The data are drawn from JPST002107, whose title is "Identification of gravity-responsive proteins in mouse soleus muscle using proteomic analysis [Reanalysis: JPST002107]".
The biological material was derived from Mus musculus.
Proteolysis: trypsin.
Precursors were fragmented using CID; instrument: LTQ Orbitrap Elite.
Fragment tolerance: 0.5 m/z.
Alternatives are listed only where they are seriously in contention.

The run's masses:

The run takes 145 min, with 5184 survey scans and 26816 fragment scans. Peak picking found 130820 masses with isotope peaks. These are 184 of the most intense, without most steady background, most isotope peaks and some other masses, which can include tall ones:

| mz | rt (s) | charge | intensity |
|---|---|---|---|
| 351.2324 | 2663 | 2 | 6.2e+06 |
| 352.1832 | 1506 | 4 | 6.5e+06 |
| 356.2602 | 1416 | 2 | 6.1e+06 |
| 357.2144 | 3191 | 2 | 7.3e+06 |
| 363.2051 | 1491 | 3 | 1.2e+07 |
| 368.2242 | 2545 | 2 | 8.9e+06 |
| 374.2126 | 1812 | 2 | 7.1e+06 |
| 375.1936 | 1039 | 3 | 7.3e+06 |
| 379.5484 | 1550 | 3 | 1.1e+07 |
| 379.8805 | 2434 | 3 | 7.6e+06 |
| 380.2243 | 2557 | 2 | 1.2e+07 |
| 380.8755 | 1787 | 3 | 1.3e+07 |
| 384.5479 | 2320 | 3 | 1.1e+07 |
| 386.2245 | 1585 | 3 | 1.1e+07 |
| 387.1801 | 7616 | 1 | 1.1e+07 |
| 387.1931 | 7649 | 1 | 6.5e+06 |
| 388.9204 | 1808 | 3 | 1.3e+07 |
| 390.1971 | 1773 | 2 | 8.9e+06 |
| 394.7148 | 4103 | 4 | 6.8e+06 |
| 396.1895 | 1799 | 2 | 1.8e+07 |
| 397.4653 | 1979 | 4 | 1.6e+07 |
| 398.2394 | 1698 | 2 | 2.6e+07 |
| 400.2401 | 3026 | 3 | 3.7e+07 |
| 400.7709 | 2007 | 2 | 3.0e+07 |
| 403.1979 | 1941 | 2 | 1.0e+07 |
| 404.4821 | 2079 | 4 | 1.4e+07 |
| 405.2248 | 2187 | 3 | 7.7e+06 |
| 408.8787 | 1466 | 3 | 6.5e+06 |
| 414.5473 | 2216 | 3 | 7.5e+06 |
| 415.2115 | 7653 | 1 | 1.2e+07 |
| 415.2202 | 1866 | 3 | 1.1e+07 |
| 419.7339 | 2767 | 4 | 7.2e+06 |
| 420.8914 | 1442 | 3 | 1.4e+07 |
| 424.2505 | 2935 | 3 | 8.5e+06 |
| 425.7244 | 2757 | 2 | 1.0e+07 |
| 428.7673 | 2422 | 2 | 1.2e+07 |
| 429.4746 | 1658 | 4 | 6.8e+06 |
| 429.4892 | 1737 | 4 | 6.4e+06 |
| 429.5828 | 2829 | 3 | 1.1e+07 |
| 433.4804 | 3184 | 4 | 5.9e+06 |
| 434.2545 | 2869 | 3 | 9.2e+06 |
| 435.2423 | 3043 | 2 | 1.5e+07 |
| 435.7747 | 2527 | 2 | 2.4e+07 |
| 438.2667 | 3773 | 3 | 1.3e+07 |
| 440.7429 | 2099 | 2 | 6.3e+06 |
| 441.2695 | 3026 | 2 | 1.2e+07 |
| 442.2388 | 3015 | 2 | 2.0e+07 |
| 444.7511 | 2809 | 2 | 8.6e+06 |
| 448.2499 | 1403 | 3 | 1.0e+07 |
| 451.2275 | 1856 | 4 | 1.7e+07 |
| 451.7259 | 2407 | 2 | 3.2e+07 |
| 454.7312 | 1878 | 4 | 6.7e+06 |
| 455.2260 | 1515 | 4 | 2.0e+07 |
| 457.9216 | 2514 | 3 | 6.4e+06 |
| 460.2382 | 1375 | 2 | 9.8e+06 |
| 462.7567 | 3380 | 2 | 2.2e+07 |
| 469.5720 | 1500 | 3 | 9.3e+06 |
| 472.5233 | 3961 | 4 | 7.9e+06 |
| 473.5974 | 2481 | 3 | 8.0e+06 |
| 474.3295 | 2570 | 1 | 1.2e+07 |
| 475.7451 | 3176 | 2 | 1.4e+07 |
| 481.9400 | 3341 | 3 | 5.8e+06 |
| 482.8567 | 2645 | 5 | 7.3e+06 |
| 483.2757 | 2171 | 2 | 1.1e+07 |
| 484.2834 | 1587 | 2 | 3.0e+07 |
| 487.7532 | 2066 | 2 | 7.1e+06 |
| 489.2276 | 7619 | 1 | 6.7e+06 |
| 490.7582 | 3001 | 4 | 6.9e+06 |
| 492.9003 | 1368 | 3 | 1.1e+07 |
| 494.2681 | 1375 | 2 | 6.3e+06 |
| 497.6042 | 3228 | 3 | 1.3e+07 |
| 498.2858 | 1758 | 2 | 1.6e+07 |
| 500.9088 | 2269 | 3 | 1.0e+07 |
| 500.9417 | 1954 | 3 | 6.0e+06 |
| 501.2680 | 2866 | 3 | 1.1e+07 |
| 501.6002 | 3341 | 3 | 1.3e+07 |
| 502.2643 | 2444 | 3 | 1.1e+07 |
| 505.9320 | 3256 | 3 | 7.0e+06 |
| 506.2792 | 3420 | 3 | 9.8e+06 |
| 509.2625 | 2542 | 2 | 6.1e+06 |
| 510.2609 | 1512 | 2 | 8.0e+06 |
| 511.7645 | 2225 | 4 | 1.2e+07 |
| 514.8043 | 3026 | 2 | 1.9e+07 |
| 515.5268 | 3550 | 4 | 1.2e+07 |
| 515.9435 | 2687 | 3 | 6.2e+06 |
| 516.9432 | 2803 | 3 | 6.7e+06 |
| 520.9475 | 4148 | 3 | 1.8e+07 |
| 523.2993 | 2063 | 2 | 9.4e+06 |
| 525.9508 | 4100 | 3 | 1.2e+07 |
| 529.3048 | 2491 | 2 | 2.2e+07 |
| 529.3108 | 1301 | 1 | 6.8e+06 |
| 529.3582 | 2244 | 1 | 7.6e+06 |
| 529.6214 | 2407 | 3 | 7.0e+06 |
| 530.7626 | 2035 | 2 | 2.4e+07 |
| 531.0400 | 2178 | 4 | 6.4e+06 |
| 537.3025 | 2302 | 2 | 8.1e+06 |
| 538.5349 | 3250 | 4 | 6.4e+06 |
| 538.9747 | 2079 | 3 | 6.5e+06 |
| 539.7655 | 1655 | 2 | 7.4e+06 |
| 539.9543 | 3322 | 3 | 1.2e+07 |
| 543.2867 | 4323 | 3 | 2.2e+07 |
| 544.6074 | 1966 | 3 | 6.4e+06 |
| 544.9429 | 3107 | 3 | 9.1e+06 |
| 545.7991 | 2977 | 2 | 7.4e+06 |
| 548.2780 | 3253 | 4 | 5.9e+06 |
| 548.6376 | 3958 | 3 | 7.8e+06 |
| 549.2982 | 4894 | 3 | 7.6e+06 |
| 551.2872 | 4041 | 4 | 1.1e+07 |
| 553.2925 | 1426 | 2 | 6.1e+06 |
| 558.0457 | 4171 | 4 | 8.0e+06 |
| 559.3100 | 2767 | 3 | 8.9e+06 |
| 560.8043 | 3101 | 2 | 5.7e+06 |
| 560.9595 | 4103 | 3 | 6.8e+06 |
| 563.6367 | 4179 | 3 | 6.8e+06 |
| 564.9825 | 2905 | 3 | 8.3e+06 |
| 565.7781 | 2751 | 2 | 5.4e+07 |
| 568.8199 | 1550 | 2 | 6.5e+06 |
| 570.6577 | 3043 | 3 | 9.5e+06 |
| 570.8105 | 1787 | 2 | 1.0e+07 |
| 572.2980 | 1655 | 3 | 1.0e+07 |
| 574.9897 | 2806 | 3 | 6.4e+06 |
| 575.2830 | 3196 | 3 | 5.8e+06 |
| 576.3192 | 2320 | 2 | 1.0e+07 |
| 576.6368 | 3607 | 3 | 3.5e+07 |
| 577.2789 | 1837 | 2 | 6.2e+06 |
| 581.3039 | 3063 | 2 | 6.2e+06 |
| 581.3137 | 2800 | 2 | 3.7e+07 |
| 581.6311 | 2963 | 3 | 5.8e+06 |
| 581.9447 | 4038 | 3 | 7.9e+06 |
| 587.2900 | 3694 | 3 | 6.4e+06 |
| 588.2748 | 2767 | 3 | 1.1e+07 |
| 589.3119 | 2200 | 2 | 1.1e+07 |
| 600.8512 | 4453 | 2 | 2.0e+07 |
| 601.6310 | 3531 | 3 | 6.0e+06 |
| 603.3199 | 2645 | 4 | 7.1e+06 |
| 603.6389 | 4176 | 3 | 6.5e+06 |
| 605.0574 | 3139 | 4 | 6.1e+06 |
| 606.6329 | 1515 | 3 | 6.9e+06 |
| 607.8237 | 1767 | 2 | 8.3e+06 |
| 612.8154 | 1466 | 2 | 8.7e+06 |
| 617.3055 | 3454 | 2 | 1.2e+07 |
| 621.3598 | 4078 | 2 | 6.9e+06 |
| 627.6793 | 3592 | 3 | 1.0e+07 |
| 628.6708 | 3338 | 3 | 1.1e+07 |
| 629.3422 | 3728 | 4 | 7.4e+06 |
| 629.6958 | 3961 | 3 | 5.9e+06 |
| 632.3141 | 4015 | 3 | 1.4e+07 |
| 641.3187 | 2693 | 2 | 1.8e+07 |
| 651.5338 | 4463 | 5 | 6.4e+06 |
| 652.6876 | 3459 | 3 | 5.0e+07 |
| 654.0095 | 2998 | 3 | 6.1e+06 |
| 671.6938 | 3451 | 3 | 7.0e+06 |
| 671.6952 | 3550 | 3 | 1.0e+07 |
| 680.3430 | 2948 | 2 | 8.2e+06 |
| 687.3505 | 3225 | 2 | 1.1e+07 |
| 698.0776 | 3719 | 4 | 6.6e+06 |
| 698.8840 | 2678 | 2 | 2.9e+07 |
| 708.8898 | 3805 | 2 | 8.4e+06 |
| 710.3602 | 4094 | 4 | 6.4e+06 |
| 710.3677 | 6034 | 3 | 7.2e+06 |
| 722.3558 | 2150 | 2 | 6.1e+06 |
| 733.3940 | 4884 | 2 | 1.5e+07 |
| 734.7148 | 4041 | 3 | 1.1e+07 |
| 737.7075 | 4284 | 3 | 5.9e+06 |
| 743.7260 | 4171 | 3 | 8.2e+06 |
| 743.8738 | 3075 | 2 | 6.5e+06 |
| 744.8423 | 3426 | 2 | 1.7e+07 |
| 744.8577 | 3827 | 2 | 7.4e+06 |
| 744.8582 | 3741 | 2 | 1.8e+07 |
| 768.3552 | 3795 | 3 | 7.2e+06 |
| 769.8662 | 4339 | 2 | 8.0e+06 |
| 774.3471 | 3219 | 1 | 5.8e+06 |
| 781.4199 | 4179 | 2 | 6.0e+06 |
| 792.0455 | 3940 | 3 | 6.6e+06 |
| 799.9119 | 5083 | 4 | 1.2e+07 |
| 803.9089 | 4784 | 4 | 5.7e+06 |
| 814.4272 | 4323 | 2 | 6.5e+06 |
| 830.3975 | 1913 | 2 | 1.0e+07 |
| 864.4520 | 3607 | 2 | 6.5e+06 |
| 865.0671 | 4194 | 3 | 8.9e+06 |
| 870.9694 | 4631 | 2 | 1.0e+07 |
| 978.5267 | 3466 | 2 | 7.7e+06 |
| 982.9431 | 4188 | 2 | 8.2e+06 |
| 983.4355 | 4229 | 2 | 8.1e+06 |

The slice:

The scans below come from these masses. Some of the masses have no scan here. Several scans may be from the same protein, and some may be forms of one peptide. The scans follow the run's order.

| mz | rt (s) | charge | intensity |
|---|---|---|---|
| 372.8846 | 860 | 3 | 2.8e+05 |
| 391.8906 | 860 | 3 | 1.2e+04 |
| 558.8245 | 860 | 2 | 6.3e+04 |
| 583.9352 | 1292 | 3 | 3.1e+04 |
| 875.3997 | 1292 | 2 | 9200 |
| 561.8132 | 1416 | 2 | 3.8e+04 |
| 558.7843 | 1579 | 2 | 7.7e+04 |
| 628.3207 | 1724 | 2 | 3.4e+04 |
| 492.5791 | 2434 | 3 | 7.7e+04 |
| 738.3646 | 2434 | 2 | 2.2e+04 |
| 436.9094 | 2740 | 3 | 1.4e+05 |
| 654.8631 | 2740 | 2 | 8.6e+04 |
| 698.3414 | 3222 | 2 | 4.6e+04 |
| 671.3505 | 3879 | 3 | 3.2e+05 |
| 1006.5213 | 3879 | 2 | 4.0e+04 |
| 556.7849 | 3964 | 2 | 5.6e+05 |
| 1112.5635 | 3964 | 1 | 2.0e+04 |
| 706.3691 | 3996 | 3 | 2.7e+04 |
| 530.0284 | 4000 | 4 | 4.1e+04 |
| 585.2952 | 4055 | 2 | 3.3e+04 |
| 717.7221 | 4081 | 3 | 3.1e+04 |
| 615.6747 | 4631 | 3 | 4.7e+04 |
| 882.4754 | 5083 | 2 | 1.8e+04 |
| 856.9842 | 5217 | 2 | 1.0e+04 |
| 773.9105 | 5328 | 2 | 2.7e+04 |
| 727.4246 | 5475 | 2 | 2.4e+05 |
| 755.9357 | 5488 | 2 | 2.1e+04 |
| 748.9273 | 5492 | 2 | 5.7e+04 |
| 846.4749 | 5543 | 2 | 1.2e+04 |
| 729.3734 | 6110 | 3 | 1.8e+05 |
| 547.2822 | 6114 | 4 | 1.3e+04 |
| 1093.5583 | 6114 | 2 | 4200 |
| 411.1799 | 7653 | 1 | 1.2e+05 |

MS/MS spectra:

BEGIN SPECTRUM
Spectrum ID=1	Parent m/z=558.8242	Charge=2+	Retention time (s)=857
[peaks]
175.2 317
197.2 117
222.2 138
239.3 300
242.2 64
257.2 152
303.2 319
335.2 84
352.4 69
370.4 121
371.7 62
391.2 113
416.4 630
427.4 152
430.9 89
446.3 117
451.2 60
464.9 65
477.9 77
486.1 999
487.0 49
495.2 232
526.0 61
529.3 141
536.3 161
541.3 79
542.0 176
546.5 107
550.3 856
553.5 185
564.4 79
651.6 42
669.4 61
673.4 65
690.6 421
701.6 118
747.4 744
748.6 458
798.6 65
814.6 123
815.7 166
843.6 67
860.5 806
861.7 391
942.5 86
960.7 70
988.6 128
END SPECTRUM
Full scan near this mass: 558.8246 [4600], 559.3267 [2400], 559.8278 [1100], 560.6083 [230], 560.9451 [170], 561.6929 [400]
What each peak is: 175.2 -> y1+; 303.2 -> y3+; 416.4 -> y4+; 553.5 -> y5+; 690.6 -> y6+; 747.4 -> y7+; 860.5 -> y8+; 430.9 -> y8++; 988.6 -> y9+; 495.2 -> y9++; 257.2 -> b2+; 370.4 -> b3+; 427.4 -> b4+; 564.4 -> b5+; 701.6 -> b6+; 814.6 -> b7+; 942.5 -> b9+; 239.3 -> b2-H2O+; 352.4 -> b3-H2O+; 546.5 -> b5-H2O+; 550.3 -> p-H2O++
Rank 1: KQLGHHIGAR
P(correct): 0.99
From: Nebulin (Neb, A0A571BF58)

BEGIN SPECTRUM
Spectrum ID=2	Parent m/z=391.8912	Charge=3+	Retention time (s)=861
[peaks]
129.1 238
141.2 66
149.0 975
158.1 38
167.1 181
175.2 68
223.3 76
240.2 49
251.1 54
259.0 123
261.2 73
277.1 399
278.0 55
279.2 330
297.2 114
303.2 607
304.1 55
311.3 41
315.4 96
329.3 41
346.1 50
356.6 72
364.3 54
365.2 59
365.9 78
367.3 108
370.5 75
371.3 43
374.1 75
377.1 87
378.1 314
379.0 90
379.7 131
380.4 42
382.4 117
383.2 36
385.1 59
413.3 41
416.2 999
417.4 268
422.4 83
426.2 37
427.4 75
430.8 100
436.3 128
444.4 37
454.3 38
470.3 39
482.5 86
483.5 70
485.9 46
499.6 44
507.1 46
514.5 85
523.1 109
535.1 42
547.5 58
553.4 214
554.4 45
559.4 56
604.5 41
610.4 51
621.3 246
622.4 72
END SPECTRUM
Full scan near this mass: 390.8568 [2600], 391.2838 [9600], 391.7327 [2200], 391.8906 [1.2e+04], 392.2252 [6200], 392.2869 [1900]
Against scan 1, the neutral mass is about 57.02 Da heavier. Shared peaks include that scan's y1+, y3+, y4+ and y5+. Moved by the same mass: that scan's b5+ to 621.3.
What each peak is: 175.2 -> y1+; 303.2 -> y3+; 416.2 -> y4+; 553.4 -> y5+; 277.1 -> y5++; 523.1 -> y9++; 129.1 -> b2++; 621.3 -> b5+; 379.7 -> b6++; 436.3 -> b7++; 417.4 -> y4+ 13C; 554.4 -> y5+ 13C; 622.4 -> b5+ 13C
Rank 1: KQLGH(cam)HIGAR
P(correct): 0.55
Alternative assignments: (cam)-KQLGHHIGAR [0.10]; K(cam)QLGHHIGAR [0.05]
The fragments leave the site open.
From: Nebulin (Neb, A0A571BF58), if the peptide is right

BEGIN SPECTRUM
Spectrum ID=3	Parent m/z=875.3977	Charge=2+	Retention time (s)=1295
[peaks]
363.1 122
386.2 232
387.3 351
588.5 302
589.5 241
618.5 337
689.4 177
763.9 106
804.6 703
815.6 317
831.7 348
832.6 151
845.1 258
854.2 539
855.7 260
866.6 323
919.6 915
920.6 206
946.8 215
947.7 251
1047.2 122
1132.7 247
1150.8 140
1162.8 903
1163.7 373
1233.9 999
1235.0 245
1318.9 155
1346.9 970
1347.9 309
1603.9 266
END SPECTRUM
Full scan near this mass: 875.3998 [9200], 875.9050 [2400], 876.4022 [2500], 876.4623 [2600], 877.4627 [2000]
What each peak is: 588.5 -> y5+; 831.7 -> y7+; 946.8 -> y8+; 1132.7 -> y10+; 618.5 -> b6+; 689.4 -> b7+; 804.6 -> b8+; 919.6 -> b9+; 1162.8 -> b11+; 1233.9 -> b12+; 1346.9 -> b13+; 1603.9 -> b15+; 1318.9 -> a13+; 866.6 -> p-H2O++; 832.6 -> y7+ 13C; 920.6 -> b9+ 13C; 1163.7 -> b11+ 13C; 1235.0 -> b12+ 13C; 1347.9 -> b13+ 13C
Rank 1: SSSRAEAN(deam)DQDAIQEK
P(correct): 0.95
From: Myotilin (Myot, Q9JIF9)

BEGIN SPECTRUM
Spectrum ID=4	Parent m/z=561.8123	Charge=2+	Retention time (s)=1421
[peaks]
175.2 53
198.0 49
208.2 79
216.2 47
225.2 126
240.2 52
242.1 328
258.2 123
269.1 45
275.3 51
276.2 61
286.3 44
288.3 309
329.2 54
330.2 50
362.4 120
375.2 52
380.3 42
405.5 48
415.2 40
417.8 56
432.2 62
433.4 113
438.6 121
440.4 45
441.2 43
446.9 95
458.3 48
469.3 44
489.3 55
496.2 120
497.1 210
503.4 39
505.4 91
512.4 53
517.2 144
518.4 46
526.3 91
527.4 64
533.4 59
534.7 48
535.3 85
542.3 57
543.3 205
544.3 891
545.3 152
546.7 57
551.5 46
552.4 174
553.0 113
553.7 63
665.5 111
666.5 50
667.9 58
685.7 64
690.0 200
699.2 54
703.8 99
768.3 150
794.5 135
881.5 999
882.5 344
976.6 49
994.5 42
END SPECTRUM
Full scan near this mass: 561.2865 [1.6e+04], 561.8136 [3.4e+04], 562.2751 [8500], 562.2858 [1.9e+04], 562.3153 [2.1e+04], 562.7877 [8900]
What each peak is: 275.3 -> y2+; 551.5 -> y4+; 665.5 -> y5+; 794.5 -> y6+; 881.5 -> y7+; 505.4 -> y8++; 242.1 -> b2+; 329.2 -> b3+; 458.3 -> b4+; 976.6 -> b8+; 258.2 -> y2-NH3+; 533.4 -> y4-H2O+; 225.2 -> b2-NH3+; 553.0 -> p-H2O++; 666.5 -> y5+ 13C; 882.5 -> y7+ 13C
Rank 1: LQSENLYKK
P(correct): 0.99
From: Nebulin (Neb, A0A571BF58)

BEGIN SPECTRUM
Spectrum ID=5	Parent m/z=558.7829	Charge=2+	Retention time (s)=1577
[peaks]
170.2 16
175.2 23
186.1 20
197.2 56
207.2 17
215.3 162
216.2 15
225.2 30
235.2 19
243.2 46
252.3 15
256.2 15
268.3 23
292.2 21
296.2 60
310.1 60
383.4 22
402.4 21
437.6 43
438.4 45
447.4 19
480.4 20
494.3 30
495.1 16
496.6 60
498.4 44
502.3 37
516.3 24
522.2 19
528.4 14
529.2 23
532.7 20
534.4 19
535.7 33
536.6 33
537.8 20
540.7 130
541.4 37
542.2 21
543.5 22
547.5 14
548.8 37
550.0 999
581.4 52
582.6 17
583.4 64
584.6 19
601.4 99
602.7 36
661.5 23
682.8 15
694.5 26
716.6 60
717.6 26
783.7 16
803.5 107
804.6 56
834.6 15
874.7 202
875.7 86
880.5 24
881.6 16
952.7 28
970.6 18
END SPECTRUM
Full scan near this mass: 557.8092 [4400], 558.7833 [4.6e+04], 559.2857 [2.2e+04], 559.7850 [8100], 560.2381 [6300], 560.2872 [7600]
What each peak is: 310.1 -> y2+; 438.4 -> y3+; 601.4 -> y4+; 716.6 -> y5+; 803.5 -> y6+; 402.4 -> y6++; 243.2 -> b2+; 516.3 -> b5+; 292.2 -> y2-H2O+; 583.4 -> y4-H2O+; 225.2 -> b2-H2O+; 296.2 -> b3-H2O+; 383.4 -> b4-H2O+; 498.4 -> b5-H2O+; 661.5 -> b6-H2O+; 215.3 -> a2+; 550.0 -> p-H2O++; 584.6 -> y4-H2O+ 13C; 717.6 -> y5+ 13C; 804.6 -> y6+ 13C
Rank 1: EIASDYKYK
P(correct): 0.99
From: Nebulin (Neb, A0A571BF58)

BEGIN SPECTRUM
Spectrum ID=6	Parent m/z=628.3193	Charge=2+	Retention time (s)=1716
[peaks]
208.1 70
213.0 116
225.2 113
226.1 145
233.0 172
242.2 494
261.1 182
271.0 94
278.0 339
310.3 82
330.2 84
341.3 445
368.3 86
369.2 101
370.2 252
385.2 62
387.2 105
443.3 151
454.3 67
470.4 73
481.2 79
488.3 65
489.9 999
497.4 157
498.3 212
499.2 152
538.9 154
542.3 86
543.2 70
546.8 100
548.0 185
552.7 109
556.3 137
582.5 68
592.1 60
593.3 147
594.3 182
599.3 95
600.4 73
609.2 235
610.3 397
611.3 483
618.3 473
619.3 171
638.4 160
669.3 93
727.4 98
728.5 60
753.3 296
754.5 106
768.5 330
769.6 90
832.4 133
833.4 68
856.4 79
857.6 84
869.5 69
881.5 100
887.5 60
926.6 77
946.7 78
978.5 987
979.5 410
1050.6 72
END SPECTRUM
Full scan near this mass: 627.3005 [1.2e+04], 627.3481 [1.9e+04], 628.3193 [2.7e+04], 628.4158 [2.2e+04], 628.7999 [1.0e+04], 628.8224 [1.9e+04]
What each peak is: 310.3 -> y2+; 638.4 -> y5+; 753.3 -> y6+; 881.5 -> y7+; 978.5 -> y8+; 489.9 -> y8++; 278.0 -> b2+; 618.3 -> b5+; 833.4 -> b7+; 261.1 -> b2-NH3+; 979.5 -> y8+ 13C
Rank 1: YNPKDSQLYK
P(correct): 0.99
From: Nebulin (Neb, A0A571BF58)

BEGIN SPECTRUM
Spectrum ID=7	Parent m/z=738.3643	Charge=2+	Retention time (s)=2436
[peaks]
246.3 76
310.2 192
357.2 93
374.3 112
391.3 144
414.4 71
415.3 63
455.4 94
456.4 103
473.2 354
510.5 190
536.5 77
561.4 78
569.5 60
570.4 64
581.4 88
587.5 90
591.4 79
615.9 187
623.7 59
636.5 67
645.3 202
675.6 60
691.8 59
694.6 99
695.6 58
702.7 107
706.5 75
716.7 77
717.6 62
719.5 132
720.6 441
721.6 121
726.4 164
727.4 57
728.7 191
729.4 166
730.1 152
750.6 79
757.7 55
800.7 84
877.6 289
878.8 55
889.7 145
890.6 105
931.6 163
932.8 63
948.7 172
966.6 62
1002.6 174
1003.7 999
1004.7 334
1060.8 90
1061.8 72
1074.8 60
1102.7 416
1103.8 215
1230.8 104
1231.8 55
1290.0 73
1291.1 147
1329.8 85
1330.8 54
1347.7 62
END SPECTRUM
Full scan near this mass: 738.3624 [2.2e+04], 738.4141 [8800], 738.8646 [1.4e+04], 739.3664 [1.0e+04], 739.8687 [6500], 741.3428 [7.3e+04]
What each peak is: 310.2 -> y2+; 510.5 -> y4+; 726.4 -> y6+; 889.7 -> y7+; 1003.7 -> y8+; 1102.7 -> y9+; 1230.8 -> y10+; 615.9 -> y10++; 246.3 -> b2+; 374.3 -> b3+; 473.2 -> b4+; 587.5 -> b5+; 750.6 -> b6+; 966.6 -> b8+; 1329.8 -> b11+; 357.2 -> b3-NH3+; 455.4 -> b4-H2O+; 456.4 -> b4-NH3+; 569.5 -> b5-H2O+; 570.4 -> b5-NH3+; 948.7 -> b8-H2O+; 729.4 -> p-H2O++; 727.4 -> y6+ 13C; 890.6 -> y7+ 13C; 1004.7 -> y8+ 13C; 1103.8 -> y9+ 13C; 1231.8 -> y10+ 13C; 1330.8 -> b11+ 13C
Rank 1: MNKVNYSESLYK
P(correct): 0.99
From: Nebulin (Neb, A0A571BF58)

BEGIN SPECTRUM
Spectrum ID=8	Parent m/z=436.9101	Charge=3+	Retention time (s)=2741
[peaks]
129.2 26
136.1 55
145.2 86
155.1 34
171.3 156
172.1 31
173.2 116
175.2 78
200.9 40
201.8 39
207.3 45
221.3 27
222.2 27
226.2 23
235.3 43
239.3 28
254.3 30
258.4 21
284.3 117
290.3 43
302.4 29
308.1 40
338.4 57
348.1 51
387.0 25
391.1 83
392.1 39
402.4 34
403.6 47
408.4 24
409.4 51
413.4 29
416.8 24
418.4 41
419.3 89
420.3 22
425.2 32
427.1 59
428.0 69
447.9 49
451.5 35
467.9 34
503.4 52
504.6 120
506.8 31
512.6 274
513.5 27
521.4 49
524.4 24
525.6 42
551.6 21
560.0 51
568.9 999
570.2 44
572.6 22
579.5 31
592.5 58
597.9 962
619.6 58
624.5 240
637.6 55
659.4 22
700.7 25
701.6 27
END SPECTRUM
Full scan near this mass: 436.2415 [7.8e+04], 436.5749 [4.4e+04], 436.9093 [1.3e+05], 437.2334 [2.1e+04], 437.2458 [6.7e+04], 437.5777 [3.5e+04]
What each peak is: 175.2 -> y1+; 338.4 -> y2+; 579.5 -> y4+; 391.1 -> y6++; 504.6 -> y8++; 568.9 -> y9++; 173.2 -> b2+; 284.3 -> b3-H2O+; 145.2 -> a2+
Rank 1: ATEILSDKIYR
P(correct): 0.99
From: Nebulin (Neb, A0A571BF58)

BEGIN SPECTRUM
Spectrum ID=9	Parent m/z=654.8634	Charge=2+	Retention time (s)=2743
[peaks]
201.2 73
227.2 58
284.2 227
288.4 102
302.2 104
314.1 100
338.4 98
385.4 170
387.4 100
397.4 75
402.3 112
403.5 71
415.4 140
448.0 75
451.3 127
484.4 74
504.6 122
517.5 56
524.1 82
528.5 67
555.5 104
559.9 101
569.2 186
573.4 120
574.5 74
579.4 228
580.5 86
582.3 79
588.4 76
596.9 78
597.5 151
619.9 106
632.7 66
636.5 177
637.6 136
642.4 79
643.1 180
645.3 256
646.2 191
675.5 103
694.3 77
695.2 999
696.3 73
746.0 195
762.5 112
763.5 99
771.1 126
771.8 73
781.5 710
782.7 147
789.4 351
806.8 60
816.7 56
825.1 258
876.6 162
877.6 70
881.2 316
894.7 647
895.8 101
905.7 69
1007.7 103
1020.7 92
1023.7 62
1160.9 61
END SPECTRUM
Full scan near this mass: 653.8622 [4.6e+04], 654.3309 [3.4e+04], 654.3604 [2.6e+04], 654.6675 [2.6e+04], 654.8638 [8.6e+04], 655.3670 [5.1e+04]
The same neutral mass as scan 8, at another charge and at about the same time. Recurring here: scan 8's y2+, y4+, y8++ and y9++.
What each peak is: 338.4 -> y2+; 451.3 -> y3+; 579.4 -> y4+; 781.5 -> y6+; 894.7 -> y7+; 448.0 -> y7++; 1007.7 -> y8+; 504.6 -> y8++; 569.2 -> y9++; 302.2 -> b3+; 415.4 -> b4+; 528.5 -> b5+; 876.6 -> y7-H2O+; 284.2 -> b3-H2O+; 397.4 -> b4-H2O+; 580.5 -> y4+ 13C; 782.7 -> y6+ 13C; 895.8 -> y7+ 13C
Rank 1: ATEILSDKIYR
P(correct): 0.99
From: Nebulin (Neb, A0A571BF58)

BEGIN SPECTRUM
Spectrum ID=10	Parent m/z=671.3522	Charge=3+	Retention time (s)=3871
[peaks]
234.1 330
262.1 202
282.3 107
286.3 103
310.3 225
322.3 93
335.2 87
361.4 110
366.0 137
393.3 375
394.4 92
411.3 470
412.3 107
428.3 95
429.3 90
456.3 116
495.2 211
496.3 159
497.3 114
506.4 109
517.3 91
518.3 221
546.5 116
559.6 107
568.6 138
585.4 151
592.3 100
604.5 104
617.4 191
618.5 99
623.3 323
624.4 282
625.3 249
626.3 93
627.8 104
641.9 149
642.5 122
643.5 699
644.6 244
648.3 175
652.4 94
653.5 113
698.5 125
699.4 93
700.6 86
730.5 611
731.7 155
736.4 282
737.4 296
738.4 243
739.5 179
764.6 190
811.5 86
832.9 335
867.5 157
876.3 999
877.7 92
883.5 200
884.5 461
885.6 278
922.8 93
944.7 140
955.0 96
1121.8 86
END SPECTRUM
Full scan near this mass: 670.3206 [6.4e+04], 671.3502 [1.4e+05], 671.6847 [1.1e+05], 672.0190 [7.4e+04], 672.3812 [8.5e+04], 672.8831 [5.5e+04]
What each peak is: 546.5 -> y6+; 643.5 -> y7+; 730.5 -> y8+; 832.9 -> y16++; 876.3 -> y17++; 262.1 -> b2+; 648.3 -> b6+; 641.9 -> b11++; 517.3 -> b5-H2O+; 518.3 -> b5-NH3+; 234.1 -> a2+; 592.3 -> b10++ or y12-H2O++; 811.5 -> b7+ or y9-H2O+; 644.6 -> y7+ 13C
Rank 1: NFSSVLYKEDVSPGTAIGK
P(correct): 0.99
From: Nebulin (Neb, A0A571BF58)

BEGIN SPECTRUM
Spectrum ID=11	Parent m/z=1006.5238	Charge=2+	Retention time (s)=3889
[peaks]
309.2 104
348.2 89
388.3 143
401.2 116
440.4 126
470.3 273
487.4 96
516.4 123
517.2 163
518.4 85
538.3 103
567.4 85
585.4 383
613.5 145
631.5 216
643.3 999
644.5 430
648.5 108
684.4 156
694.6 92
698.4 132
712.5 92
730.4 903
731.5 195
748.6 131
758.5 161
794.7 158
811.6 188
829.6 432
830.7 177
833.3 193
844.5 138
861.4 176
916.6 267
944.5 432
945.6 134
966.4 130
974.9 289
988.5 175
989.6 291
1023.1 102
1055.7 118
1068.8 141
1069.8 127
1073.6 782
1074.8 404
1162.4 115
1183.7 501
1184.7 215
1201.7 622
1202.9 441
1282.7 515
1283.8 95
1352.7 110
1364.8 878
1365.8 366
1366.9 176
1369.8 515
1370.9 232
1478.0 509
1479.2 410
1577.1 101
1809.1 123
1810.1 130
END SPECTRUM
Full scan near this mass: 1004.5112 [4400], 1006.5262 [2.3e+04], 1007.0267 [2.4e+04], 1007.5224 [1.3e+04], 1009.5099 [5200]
The same neutral mass as scan 10, at another charge and at about the same time. The peaks in common include scan 10's b6+, y7+ and y8+.
What each peak is: 388.3 -> y4+; 643.3 -> y7+; 730.4 -> y8+; 829.6 -> y9+; 944.5 -> y10+; 1073.6 -> y11+; 1201.7 -> y12+; 1364.8 -> y13+; 1478.0 -> y14+; 648.5 -> b6+; 1183.7 -> b10+; 1282.7 -> b11+; 1369.8 -> b12+; 1809.1 -> b17+; 712.5 -> y8-H2O+; 1055.7 -> y11-H2O+; 517.2 -> b5-H2O+; 631.5 -> b6-NH3+; 1352.7 -> b12-NH3+; 811.6 -> b7+ or y9-H2O+; 644.5 -> y7+ 13C; 731.5 -> y8+ 13C; 830.7 -> y9+ 13C; 945.6 -> y10+ 13C; 1074.8 -> y11+ 13C; 1184.7 -> b10+ 13C; 1202.9 -> y12+ 13C; 1283.8 -> b11+ 13C; 1365.8 -> y13+ 13C; 1370.9 -> b12+ 13C; 1479.2 -> y14+ 13C; 1810.1 -> b17+ 13C
Rank 1: NFSSVLYKEDVSPGTAIGK
P(correct): 0.99
From: Nebulin (Neb, A0A571BF58)

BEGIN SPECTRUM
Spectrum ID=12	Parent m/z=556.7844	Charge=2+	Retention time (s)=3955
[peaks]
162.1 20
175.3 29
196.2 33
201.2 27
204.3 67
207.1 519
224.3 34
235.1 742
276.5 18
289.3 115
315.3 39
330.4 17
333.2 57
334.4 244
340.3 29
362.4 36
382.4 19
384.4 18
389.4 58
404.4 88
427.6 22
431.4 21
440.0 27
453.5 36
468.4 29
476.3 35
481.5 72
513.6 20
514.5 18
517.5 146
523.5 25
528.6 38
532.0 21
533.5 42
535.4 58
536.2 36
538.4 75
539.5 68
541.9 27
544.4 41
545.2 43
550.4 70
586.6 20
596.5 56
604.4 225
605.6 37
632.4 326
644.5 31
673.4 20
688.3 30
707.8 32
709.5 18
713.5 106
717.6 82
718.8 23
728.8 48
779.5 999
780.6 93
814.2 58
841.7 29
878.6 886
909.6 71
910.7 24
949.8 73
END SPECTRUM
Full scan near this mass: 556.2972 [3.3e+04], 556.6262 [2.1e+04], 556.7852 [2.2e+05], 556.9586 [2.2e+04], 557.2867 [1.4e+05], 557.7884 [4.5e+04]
What each peak is: 204.3 -> y2+; 404.4 -> y4+; 517.5 -> y5+; 632.4 -> y6+; 779.5 -> y7+; 878.6 -> y8+; 235.1 -> b2+; 334.4 -> b3+; 481.5 -> b4+; 596.5 -> b5+; 709.5 -> b6+; 780.6 -> b7+; 909.6 -> b8+; 315.3 -> y3-H2O+; 207.1 -> a2+; 453.5 -> a4+; 910.7 -> b8+ 13C
Rank 1: YAVFDLAEGK
P(correct): 0.99
From: Myomesin 2 (Myom2, Q14BI5)

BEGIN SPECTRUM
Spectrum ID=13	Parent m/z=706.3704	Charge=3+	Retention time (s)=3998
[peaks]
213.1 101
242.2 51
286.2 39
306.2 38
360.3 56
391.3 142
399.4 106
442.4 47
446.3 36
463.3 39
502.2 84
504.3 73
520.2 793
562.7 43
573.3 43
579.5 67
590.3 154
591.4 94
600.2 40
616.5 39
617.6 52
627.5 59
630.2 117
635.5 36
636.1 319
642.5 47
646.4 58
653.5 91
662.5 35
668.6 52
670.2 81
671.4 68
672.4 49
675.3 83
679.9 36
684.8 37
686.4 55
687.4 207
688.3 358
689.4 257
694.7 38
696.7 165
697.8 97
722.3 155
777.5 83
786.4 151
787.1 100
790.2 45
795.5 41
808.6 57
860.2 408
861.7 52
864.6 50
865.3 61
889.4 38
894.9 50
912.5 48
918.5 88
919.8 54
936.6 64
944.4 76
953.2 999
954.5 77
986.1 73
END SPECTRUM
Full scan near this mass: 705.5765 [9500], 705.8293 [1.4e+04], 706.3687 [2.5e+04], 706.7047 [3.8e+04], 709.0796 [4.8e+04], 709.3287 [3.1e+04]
What each peak is: 579.5 -> y4+; 808.6 -> y6+; 936.6 -> y7+; 653.5 -> y11++; 722.3 -> y12++; 786.4 -> y13++; 860.2 -> y14++; 953.2 -> y15++; 636.1 -> y15+++; 213.1 -> b2+; 399.4 -> b3+; 675.3 -> b5+; 986.1 -> b16++; 918.5 -> y7-H2O+; 777.5 -> y13-H2O++
Rank 1: LVWFEHAGQIQNDRLYK
P(correct): 0.99
From: Nebulin (Neb, A0A571BF58)

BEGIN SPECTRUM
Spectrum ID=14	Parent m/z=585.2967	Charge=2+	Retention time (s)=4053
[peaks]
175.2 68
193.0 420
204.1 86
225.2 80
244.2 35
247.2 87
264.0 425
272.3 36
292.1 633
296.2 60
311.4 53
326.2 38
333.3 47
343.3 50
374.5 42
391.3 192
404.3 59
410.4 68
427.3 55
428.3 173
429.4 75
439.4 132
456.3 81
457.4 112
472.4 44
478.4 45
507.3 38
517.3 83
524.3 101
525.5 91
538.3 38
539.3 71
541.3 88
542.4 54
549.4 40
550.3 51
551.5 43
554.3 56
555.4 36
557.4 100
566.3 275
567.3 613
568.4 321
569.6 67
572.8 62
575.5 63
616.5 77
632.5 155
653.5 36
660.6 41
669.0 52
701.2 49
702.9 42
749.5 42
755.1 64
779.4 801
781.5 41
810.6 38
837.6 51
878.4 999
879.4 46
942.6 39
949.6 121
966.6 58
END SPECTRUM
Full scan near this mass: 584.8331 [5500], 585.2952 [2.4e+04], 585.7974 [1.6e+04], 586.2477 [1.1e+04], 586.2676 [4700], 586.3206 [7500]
Relative to scan 12, this peptide measures about 57.02 Da heavier. Recurring here: scan 12's y2+, y4+, y5+, y6+, y7+ and y8+. Shifted by that mass: that scan's b2+ to 292.1, b3+ to 391.3, b4+ to 538.3, b8+ to 966.6.
What each peak is: 204.1 -> y2+; 333.3 -> y3+; 404.3 -> y4+; 517.3 -> y5+; 632.5 -> y6+; 779.4 -> y7+; 878.4 -> y8+; 949.6 -> y9+; 292.1 -> b2+; 391.3 -> b3+; 538.3 -> b4+; 966.6 -> b8+; 193.0 -> a1+; 264.0 -> a2+; 879.4 -> y8+ 13C
Rank 1: (cam)-YAVFDLAEGK
P(correct): 0.60
From: Myomesin 2 (Myom2, Q14BI5), if the peptide is right

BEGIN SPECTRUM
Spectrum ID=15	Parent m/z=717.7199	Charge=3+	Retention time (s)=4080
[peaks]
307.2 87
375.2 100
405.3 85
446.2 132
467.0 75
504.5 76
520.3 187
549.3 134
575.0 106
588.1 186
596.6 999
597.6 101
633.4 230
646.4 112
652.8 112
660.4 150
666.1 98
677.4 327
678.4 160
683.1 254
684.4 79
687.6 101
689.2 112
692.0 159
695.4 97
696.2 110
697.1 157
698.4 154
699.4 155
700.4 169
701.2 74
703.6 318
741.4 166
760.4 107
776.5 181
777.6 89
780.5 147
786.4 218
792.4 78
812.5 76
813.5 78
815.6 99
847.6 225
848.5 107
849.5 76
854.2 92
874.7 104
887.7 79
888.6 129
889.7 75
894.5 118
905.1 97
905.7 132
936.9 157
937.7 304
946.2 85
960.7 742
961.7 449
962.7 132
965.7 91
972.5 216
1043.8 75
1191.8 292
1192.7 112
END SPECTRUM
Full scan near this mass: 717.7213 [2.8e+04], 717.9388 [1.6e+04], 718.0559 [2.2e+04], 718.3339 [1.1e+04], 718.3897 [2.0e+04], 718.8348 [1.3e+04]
What each peak is: 504.5 -> y4+; 633.4 -> y5+; 960.7 -> y8+; 905.7 -> y16++; 677.4 -> b6+; 1191.8 -> b11+; 596.6 -> b11++; 703.6 -> b13++; 815.6 -> b15-H2O++; 678.4 -> b6+ 13C; 961.7 -> y8+ 13C; 1192.7 -> b11+ 13C
Rank 1: LLDMGFEASINTILEFLPK
P(correct): 0.90
From: ATP-dependent RNA helicase DDX55 (Ddx55, Q6ZPL9)

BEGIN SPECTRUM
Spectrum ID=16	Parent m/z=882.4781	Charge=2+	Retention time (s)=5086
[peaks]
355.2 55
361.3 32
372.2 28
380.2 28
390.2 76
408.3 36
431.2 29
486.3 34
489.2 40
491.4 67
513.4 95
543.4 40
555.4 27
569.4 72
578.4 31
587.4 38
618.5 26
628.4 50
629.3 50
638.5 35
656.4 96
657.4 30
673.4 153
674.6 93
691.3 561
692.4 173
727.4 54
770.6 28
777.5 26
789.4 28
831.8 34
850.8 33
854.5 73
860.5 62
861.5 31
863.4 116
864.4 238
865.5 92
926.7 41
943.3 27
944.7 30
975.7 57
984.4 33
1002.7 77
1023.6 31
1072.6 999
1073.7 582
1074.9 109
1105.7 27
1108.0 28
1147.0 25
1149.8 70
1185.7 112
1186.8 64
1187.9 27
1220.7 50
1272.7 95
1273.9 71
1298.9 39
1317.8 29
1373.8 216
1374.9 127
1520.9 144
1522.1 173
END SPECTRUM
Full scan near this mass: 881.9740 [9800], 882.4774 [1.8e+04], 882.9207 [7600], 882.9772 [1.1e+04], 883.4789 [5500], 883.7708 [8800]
What each peak is: 543.4 -> y5+; 789.4 -> y7+; 860.5 -> y8+; 975.7 -> y9+; 1072.6 -> y10+; 1185.7 -> y11+; 1272.7 -> y12+; 1373.8 -> y13+; 1520.9 -> y14+; 390.2 -> b3+; 491.4 -> b4+; 578.4 -> b5+; 691.3 -> b6+; 1105.7 -> b10+; 1220.7 -> b11+; 372.2 -> b3-H2O+; 673.4 -> b6-H2O+; 770.6 -> b7-H2O+; 692.4 -> b6+ 13C; 861.5 -> y8+ 13C; 1073.7 -> y10+ 13C; 1186.8 -> y11+ 13C; 1273.9 -> y12+ 13C; 1374.9 -> y13+ 13C
Rank 1: NKFTSIPDAMDIVLAK at M+1
P(correct): 0.99
From: Nebulin (Neb, A0A571BF58)

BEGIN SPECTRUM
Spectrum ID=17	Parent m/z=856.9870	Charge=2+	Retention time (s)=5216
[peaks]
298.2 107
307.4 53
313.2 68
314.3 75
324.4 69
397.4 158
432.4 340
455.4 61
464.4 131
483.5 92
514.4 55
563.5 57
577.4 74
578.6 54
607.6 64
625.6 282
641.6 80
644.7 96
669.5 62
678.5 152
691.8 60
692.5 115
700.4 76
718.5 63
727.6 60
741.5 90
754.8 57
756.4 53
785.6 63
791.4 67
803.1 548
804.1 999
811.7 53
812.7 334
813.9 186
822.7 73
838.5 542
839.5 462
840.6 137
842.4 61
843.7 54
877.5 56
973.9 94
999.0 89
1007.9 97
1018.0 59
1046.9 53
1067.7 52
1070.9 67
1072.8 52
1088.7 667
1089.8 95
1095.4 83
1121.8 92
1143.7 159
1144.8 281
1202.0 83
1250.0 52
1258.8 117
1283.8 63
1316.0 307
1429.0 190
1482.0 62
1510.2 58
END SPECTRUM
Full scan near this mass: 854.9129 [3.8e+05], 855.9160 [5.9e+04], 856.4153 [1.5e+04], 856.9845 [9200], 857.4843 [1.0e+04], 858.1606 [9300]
What each peak is: 464.4 -> y4+; 577.4 -> y5+; 678.5 -> y6+; 1088.7 -> y10+; 1202.0 -> y11+; 1258.8 -> y12+; 1316.0 -> y13+; 1429.0 -> y14+; 455.4 -> b5+; 625.6 -> b7+; 1250.0 -> b13+; 1070.9 -> y10-H2O+; 607.6 -> b7-H2O+; 1007.9 -> a11+; 1482.0 -> a15+; 1089.8 -> y10+ 13C
Rank 1: GKVIGGLPDVVTIMEGK
P(correct): 0.99
From: Myomesin 2 (Myom2, Q14BI5)

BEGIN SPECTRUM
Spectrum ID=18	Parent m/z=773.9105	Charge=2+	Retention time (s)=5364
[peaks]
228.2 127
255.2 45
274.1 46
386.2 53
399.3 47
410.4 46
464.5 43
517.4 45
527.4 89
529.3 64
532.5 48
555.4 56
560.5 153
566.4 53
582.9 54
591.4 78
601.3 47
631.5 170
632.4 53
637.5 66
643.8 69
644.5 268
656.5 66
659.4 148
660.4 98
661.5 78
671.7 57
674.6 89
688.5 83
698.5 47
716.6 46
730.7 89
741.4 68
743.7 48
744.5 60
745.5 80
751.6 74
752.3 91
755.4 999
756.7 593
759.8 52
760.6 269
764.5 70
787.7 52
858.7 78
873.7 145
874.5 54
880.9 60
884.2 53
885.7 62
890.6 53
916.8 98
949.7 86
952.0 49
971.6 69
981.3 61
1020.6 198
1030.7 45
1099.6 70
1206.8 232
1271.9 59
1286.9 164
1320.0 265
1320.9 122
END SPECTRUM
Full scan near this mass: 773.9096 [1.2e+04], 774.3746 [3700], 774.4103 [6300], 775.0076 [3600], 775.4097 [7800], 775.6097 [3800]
What each peak is: 517.4 -> y4+; 631.5 -> y5+; 760.6 -> y6+; 873.7 -> y7+; 1020.6 -> y8+; 1206.8 -> y10+; 1320.0 -> y11+; 228.2 -> b2+; 527.4 -> b5+; 674.6 -> b6+; 787.7 -> b7+; 916.8 -> b8+; 1030.7 -> b9+; 1271.9 -> b11+; 656.5 -> b6-H2O+; 632.4 -> y5+ 13C; 874.5 -> y7+ 13C; 1320.9 -> y11+ 13C
Rank 1: VQLGEFLENLQEK
P(correct): 0.99
From: Cardiomyopathy-associated protein 5 (Cmya5, Q70KF4)

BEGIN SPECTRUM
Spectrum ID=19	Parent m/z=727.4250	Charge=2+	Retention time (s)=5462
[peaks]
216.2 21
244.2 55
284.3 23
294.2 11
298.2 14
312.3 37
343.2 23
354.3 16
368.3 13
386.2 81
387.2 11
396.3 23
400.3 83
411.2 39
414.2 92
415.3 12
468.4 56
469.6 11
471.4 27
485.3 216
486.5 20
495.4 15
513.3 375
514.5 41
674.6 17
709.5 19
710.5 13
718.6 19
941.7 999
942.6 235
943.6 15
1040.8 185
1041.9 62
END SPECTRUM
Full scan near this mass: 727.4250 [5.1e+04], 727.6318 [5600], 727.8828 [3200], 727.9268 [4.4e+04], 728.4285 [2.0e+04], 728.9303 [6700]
What each peak is: 674.6 -> y6+; 941.7 -> y9+; 471.4 -> y9++; 1040.8 -> y10+; 414.2 -> b4+; 513.3 -> b5+; 396.3 -> b4-H2O+; 386.2 -> a4+; 485.3 -> a5+; 415.3 -> b4+ 13C; 514.5 -> b5+ 13C; 942.6 -> y9+ 13C; 1041.9 -> y10+ 13C
Rank 1: GIGWVPIGSLEVVK
P(correct): 0.60
From: Nebulin (Neb, A0A571BF58), if the peptide is right

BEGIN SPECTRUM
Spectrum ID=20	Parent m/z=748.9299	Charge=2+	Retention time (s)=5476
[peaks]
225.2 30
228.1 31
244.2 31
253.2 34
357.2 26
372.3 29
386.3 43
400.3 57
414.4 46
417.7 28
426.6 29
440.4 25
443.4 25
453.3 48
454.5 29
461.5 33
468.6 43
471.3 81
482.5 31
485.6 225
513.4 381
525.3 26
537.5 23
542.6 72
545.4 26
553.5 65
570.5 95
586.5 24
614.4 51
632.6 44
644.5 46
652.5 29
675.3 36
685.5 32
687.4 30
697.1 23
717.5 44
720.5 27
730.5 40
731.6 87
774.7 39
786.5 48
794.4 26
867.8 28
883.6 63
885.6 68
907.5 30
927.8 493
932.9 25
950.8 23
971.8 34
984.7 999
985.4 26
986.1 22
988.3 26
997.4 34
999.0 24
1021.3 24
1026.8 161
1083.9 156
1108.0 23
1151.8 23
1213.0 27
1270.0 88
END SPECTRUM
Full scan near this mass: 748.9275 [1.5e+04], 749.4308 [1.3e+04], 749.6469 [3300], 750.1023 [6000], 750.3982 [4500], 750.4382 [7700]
What each peak is: 717.5 -> y7+; 927.8 -> y9+; 1026.8 -> y10+; 1213.0 -> y11+; 1270.0 -> y12+; 471.3 -> b4+; 570.5 -> b5+; 453.3 -> b4-H2O+; 542.6 -> a5+
Rank 1: (cam)-GIGWVPIGSLDVVK
P(correct): 0.30
From: Nebulin (Neb, A0A571BF58), if the peptide is right

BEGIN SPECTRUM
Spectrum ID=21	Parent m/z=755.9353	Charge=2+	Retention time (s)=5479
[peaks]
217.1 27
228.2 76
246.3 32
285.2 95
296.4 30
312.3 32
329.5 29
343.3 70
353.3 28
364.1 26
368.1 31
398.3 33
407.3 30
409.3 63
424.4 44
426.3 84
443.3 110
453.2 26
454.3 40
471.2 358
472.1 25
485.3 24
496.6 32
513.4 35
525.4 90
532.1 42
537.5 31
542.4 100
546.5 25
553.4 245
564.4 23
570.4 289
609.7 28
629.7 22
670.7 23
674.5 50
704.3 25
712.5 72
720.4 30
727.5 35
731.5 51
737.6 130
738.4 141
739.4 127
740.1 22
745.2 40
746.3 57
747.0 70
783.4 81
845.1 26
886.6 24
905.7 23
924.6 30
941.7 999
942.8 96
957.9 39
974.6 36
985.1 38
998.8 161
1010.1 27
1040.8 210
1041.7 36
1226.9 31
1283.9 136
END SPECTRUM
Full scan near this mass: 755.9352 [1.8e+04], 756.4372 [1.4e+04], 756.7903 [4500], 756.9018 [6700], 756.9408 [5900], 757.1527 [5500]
What each peak is: 246.3 -> y2+; 674.5 -> y6+; 731.5 -> y7+; 941.7 -> y9+; 1040.8 -> y10+; 1226.9 -> y11+; 1283.9 -> y12+; 285.2 -> b3+; 570.4 -> b5+; 924.6 -> b9+; 553.4 -> b5-NH3+; 443.3 -> a4+; 542.4 -> a5+; 471.2 -> b4+ or y9++; 747.0 -> p-H2O++; 942.8 -> y9+ 13C; 1041.7 -> y10+ 13C
Rank 1: (cam)-GIGWVPIGSLEVVK
P(correct): 0.70
From: Nebulin (Neb, A0A571BF58), if the peptide is right

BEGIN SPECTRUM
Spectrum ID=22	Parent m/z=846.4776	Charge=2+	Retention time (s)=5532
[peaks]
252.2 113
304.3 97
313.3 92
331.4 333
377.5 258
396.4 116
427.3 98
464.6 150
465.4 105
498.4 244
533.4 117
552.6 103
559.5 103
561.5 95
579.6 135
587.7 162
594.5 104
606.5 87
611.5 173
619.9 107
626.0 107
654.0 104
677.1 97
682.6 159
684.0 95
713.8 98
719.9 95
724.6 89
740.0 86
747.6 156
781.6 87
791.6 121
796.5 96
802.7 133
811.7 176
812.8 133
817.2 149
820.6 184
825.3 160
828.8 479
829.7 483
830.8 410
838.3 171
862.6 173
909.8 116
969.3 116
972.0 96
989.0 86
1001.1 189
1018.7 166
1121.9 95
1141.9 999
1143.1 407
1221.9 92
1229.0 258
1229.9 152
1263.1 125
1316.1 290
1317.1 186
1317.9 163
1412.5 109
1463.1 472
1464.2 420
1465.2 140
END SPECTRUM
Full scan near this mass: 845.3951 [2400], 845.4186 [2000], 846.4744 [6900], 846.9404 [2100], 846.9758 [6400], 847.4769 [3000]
What each peak is: 331.4 -> y3+; 830.8 -> y8+; 1141.9 -> y11+; 1229.0 -> y12+; 1316.1 -> y13+; 1463.1 -> y14+; 377.5 -> b3+; 464.6 -> b4+; 747.6 -> b7+; 862.6 -> b8+; 682.6 -> y7-NH3+; 533.4 -> b5-H2O+; 1143.1 -> y11+ 13C; 1229.9 -> y12+ 13C; 1317.1 -> y13+ 13C; 1464.2 -> y14+ 13C
Rank 1: TKFSSPVDMLGVVLAK
P(correct): 0.99
From: Nebulin (Neb, A0A571BF58)

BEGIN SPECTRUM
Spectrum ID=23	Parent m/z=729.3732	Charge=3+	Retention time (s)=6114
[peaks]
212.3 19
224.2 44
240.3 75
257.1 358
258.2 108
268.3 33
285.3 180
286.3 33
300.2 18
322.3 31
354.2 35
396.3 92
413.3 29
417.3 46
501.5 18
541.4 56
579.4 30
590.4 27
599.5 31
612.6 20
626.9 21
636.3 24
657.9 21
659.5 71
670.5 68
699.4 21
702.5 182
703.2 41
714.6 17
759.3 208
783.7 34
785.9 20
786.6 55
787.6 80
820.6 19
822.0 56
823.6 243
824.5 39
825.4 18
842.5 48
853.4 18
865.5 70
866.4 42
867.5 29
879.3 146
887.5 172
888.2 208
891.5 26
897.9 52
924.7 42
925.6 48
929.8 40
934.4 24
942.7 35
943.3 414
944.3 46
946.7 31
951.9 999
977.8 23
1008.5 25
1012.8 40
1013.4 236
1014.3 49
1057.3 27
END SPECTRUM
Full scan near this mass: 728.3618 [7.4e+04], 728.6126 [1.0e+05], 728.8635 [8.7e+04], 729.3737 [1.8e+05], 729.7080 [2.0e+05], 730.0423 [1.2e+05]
What each peak is: 541.4 -> y4+; 670.5 -> y5+; 783.7 -> y6+; 285.3 -> b2+; 612.6 -> b5+; 699.4 -> b6+; 702.5 -> b11++; 759.3 -> b12++; 823.6 -> b13++; 888.2 -> b14++; 268.3 -> b2-NH3+; 879.3 -> b14-H2O++; 257.1 -> a2+; 951.9 -> y15++ or b15++
Rank 1: RKPETSFWEKNLEEQHK
P(correct): 0.99
From: Cardiomyopathy-associated protein 5 (Cmya5, Q70KF4)

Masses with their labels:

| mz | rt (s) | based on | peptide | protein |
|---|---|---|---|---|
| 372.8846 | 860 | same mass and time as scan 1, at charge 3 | KQLGHHIGAR | Neb |
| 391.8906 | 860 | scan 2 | KQLGH(cam)HIGAR (uncertain) | Neb, if the peptide is right |
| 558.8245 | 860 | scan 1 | KQLGHHIGAR | Neb |
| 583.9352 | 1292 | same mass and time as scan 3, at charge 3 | SSSRAEAN(deam)DQDAIQEK | Myot |
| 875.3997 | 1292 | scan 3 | SSSRAEAN(deam)DQDAIQEK | Myot |
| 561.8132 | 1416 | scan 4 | LQSENLYKK | Neb |
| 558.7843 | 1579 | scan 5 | EIASDYKYK | Neb |
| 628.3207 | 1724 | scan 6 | YNPKDSQLYK | Neb |
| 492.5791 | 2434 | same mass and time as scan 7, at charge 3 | MNKVNYSESLYK | Neb |
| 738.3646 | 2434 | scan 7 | MNKVNYSESLYK | Neb |
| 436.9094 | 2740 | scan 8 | ATEILSDKIYR | Neb |
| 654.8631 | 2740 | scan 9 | ATEILSDKIYR | Neb |
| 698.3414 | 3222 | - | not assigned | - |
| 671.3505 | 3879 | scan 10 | NFSSVLYKEDVSPGTAIGK | Neb |
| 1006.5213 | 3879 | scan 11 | NFSSVLYKEDVSPGTAIGK | Neb |
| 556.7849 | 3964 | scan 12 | YAVFDLAEGK | Myom2 |
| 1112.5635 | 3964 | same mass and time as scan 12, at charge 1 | YAVFDLAEGK | Myom2 |
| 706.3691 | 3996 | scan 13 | LVWFEHAGQIQNDRLYK | Neb |
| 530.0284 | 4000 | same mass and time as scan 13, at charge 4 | LVWFEHAGQIQNDRLYK | Neb |
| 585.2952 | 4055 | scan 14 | (cam)-YAVFDLAEGK (uncertain) | Myom2, if the peptide is right |
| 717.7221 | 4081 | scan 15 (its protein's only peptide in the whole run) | LLDMGFEASINTILEFLPK | Ddx55 (rests on one peptide) |
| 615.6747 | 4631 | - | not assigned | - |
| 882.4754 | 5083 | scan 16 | NKFTSIPDAMDIVLAK at M+1 | Neb |
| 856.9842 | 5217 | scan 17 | GKVIGGLPDVVTIMEGK | Myom2 |
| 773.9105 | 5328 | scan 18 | VQLGEFLENLQEK | Cmya5 |
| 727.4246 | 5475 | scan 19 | GIGWVPIGSLEVVK (uncertain) | Neb, if the peptide is right |
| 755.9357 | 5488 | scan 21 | (cam)-GIGWVPIGSLEVVK (uncertain) | Neb, if the peptide is right |
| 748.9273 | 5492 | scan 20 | (cam)-GIGWVPIGSLDVVK (only a guess) | Neb, if the peptide is right |
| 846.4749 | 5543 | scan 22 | TKFSSPVDMLGVVLAK | Neb |
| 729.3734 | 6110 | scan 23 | RKPETSFWEKNLEEQHK | Cmya5 |
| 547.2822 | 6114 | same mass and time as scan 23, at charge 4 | RKPETSFWEKNLEEQHK | Cmya5 |
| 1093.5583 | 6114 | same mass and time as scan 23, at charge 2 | RKPETSFWEKNLEEQHK | Cmya5 |
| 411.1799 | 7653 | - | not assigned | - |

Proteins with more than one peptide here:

- Scans 1, 4, 5, 6, 7, 8, 9, 10, 11, 13, 16 and 22: 10 peptides of Nebulin (Neb, A0A571BF58). These scans cover residues 2449-2464, 2552-2561, 2919-2929, 2986-2997, 3754-3762, 4051-4066, 4997-5013, 5668-5676, 6568-6577 and 6907-6925 of its 7523 residues. Scans 2, 19, 20 and 21 may belong here too.
- Scans 12 and 17: 2 peptides of Myomesin 2 (Myom2, Q14BI5). These scans cover residues 570-579 and 1344-1360 of its 1463 residues. Scan 14 may belong here too.
- Scans 18 and 23: 2 peptides of Cardiomyopathy-associated protein 5 (Cmya5, Q70KF4). These scans cover residues 2961-2977 and 3217-3229 of its 3739 residues.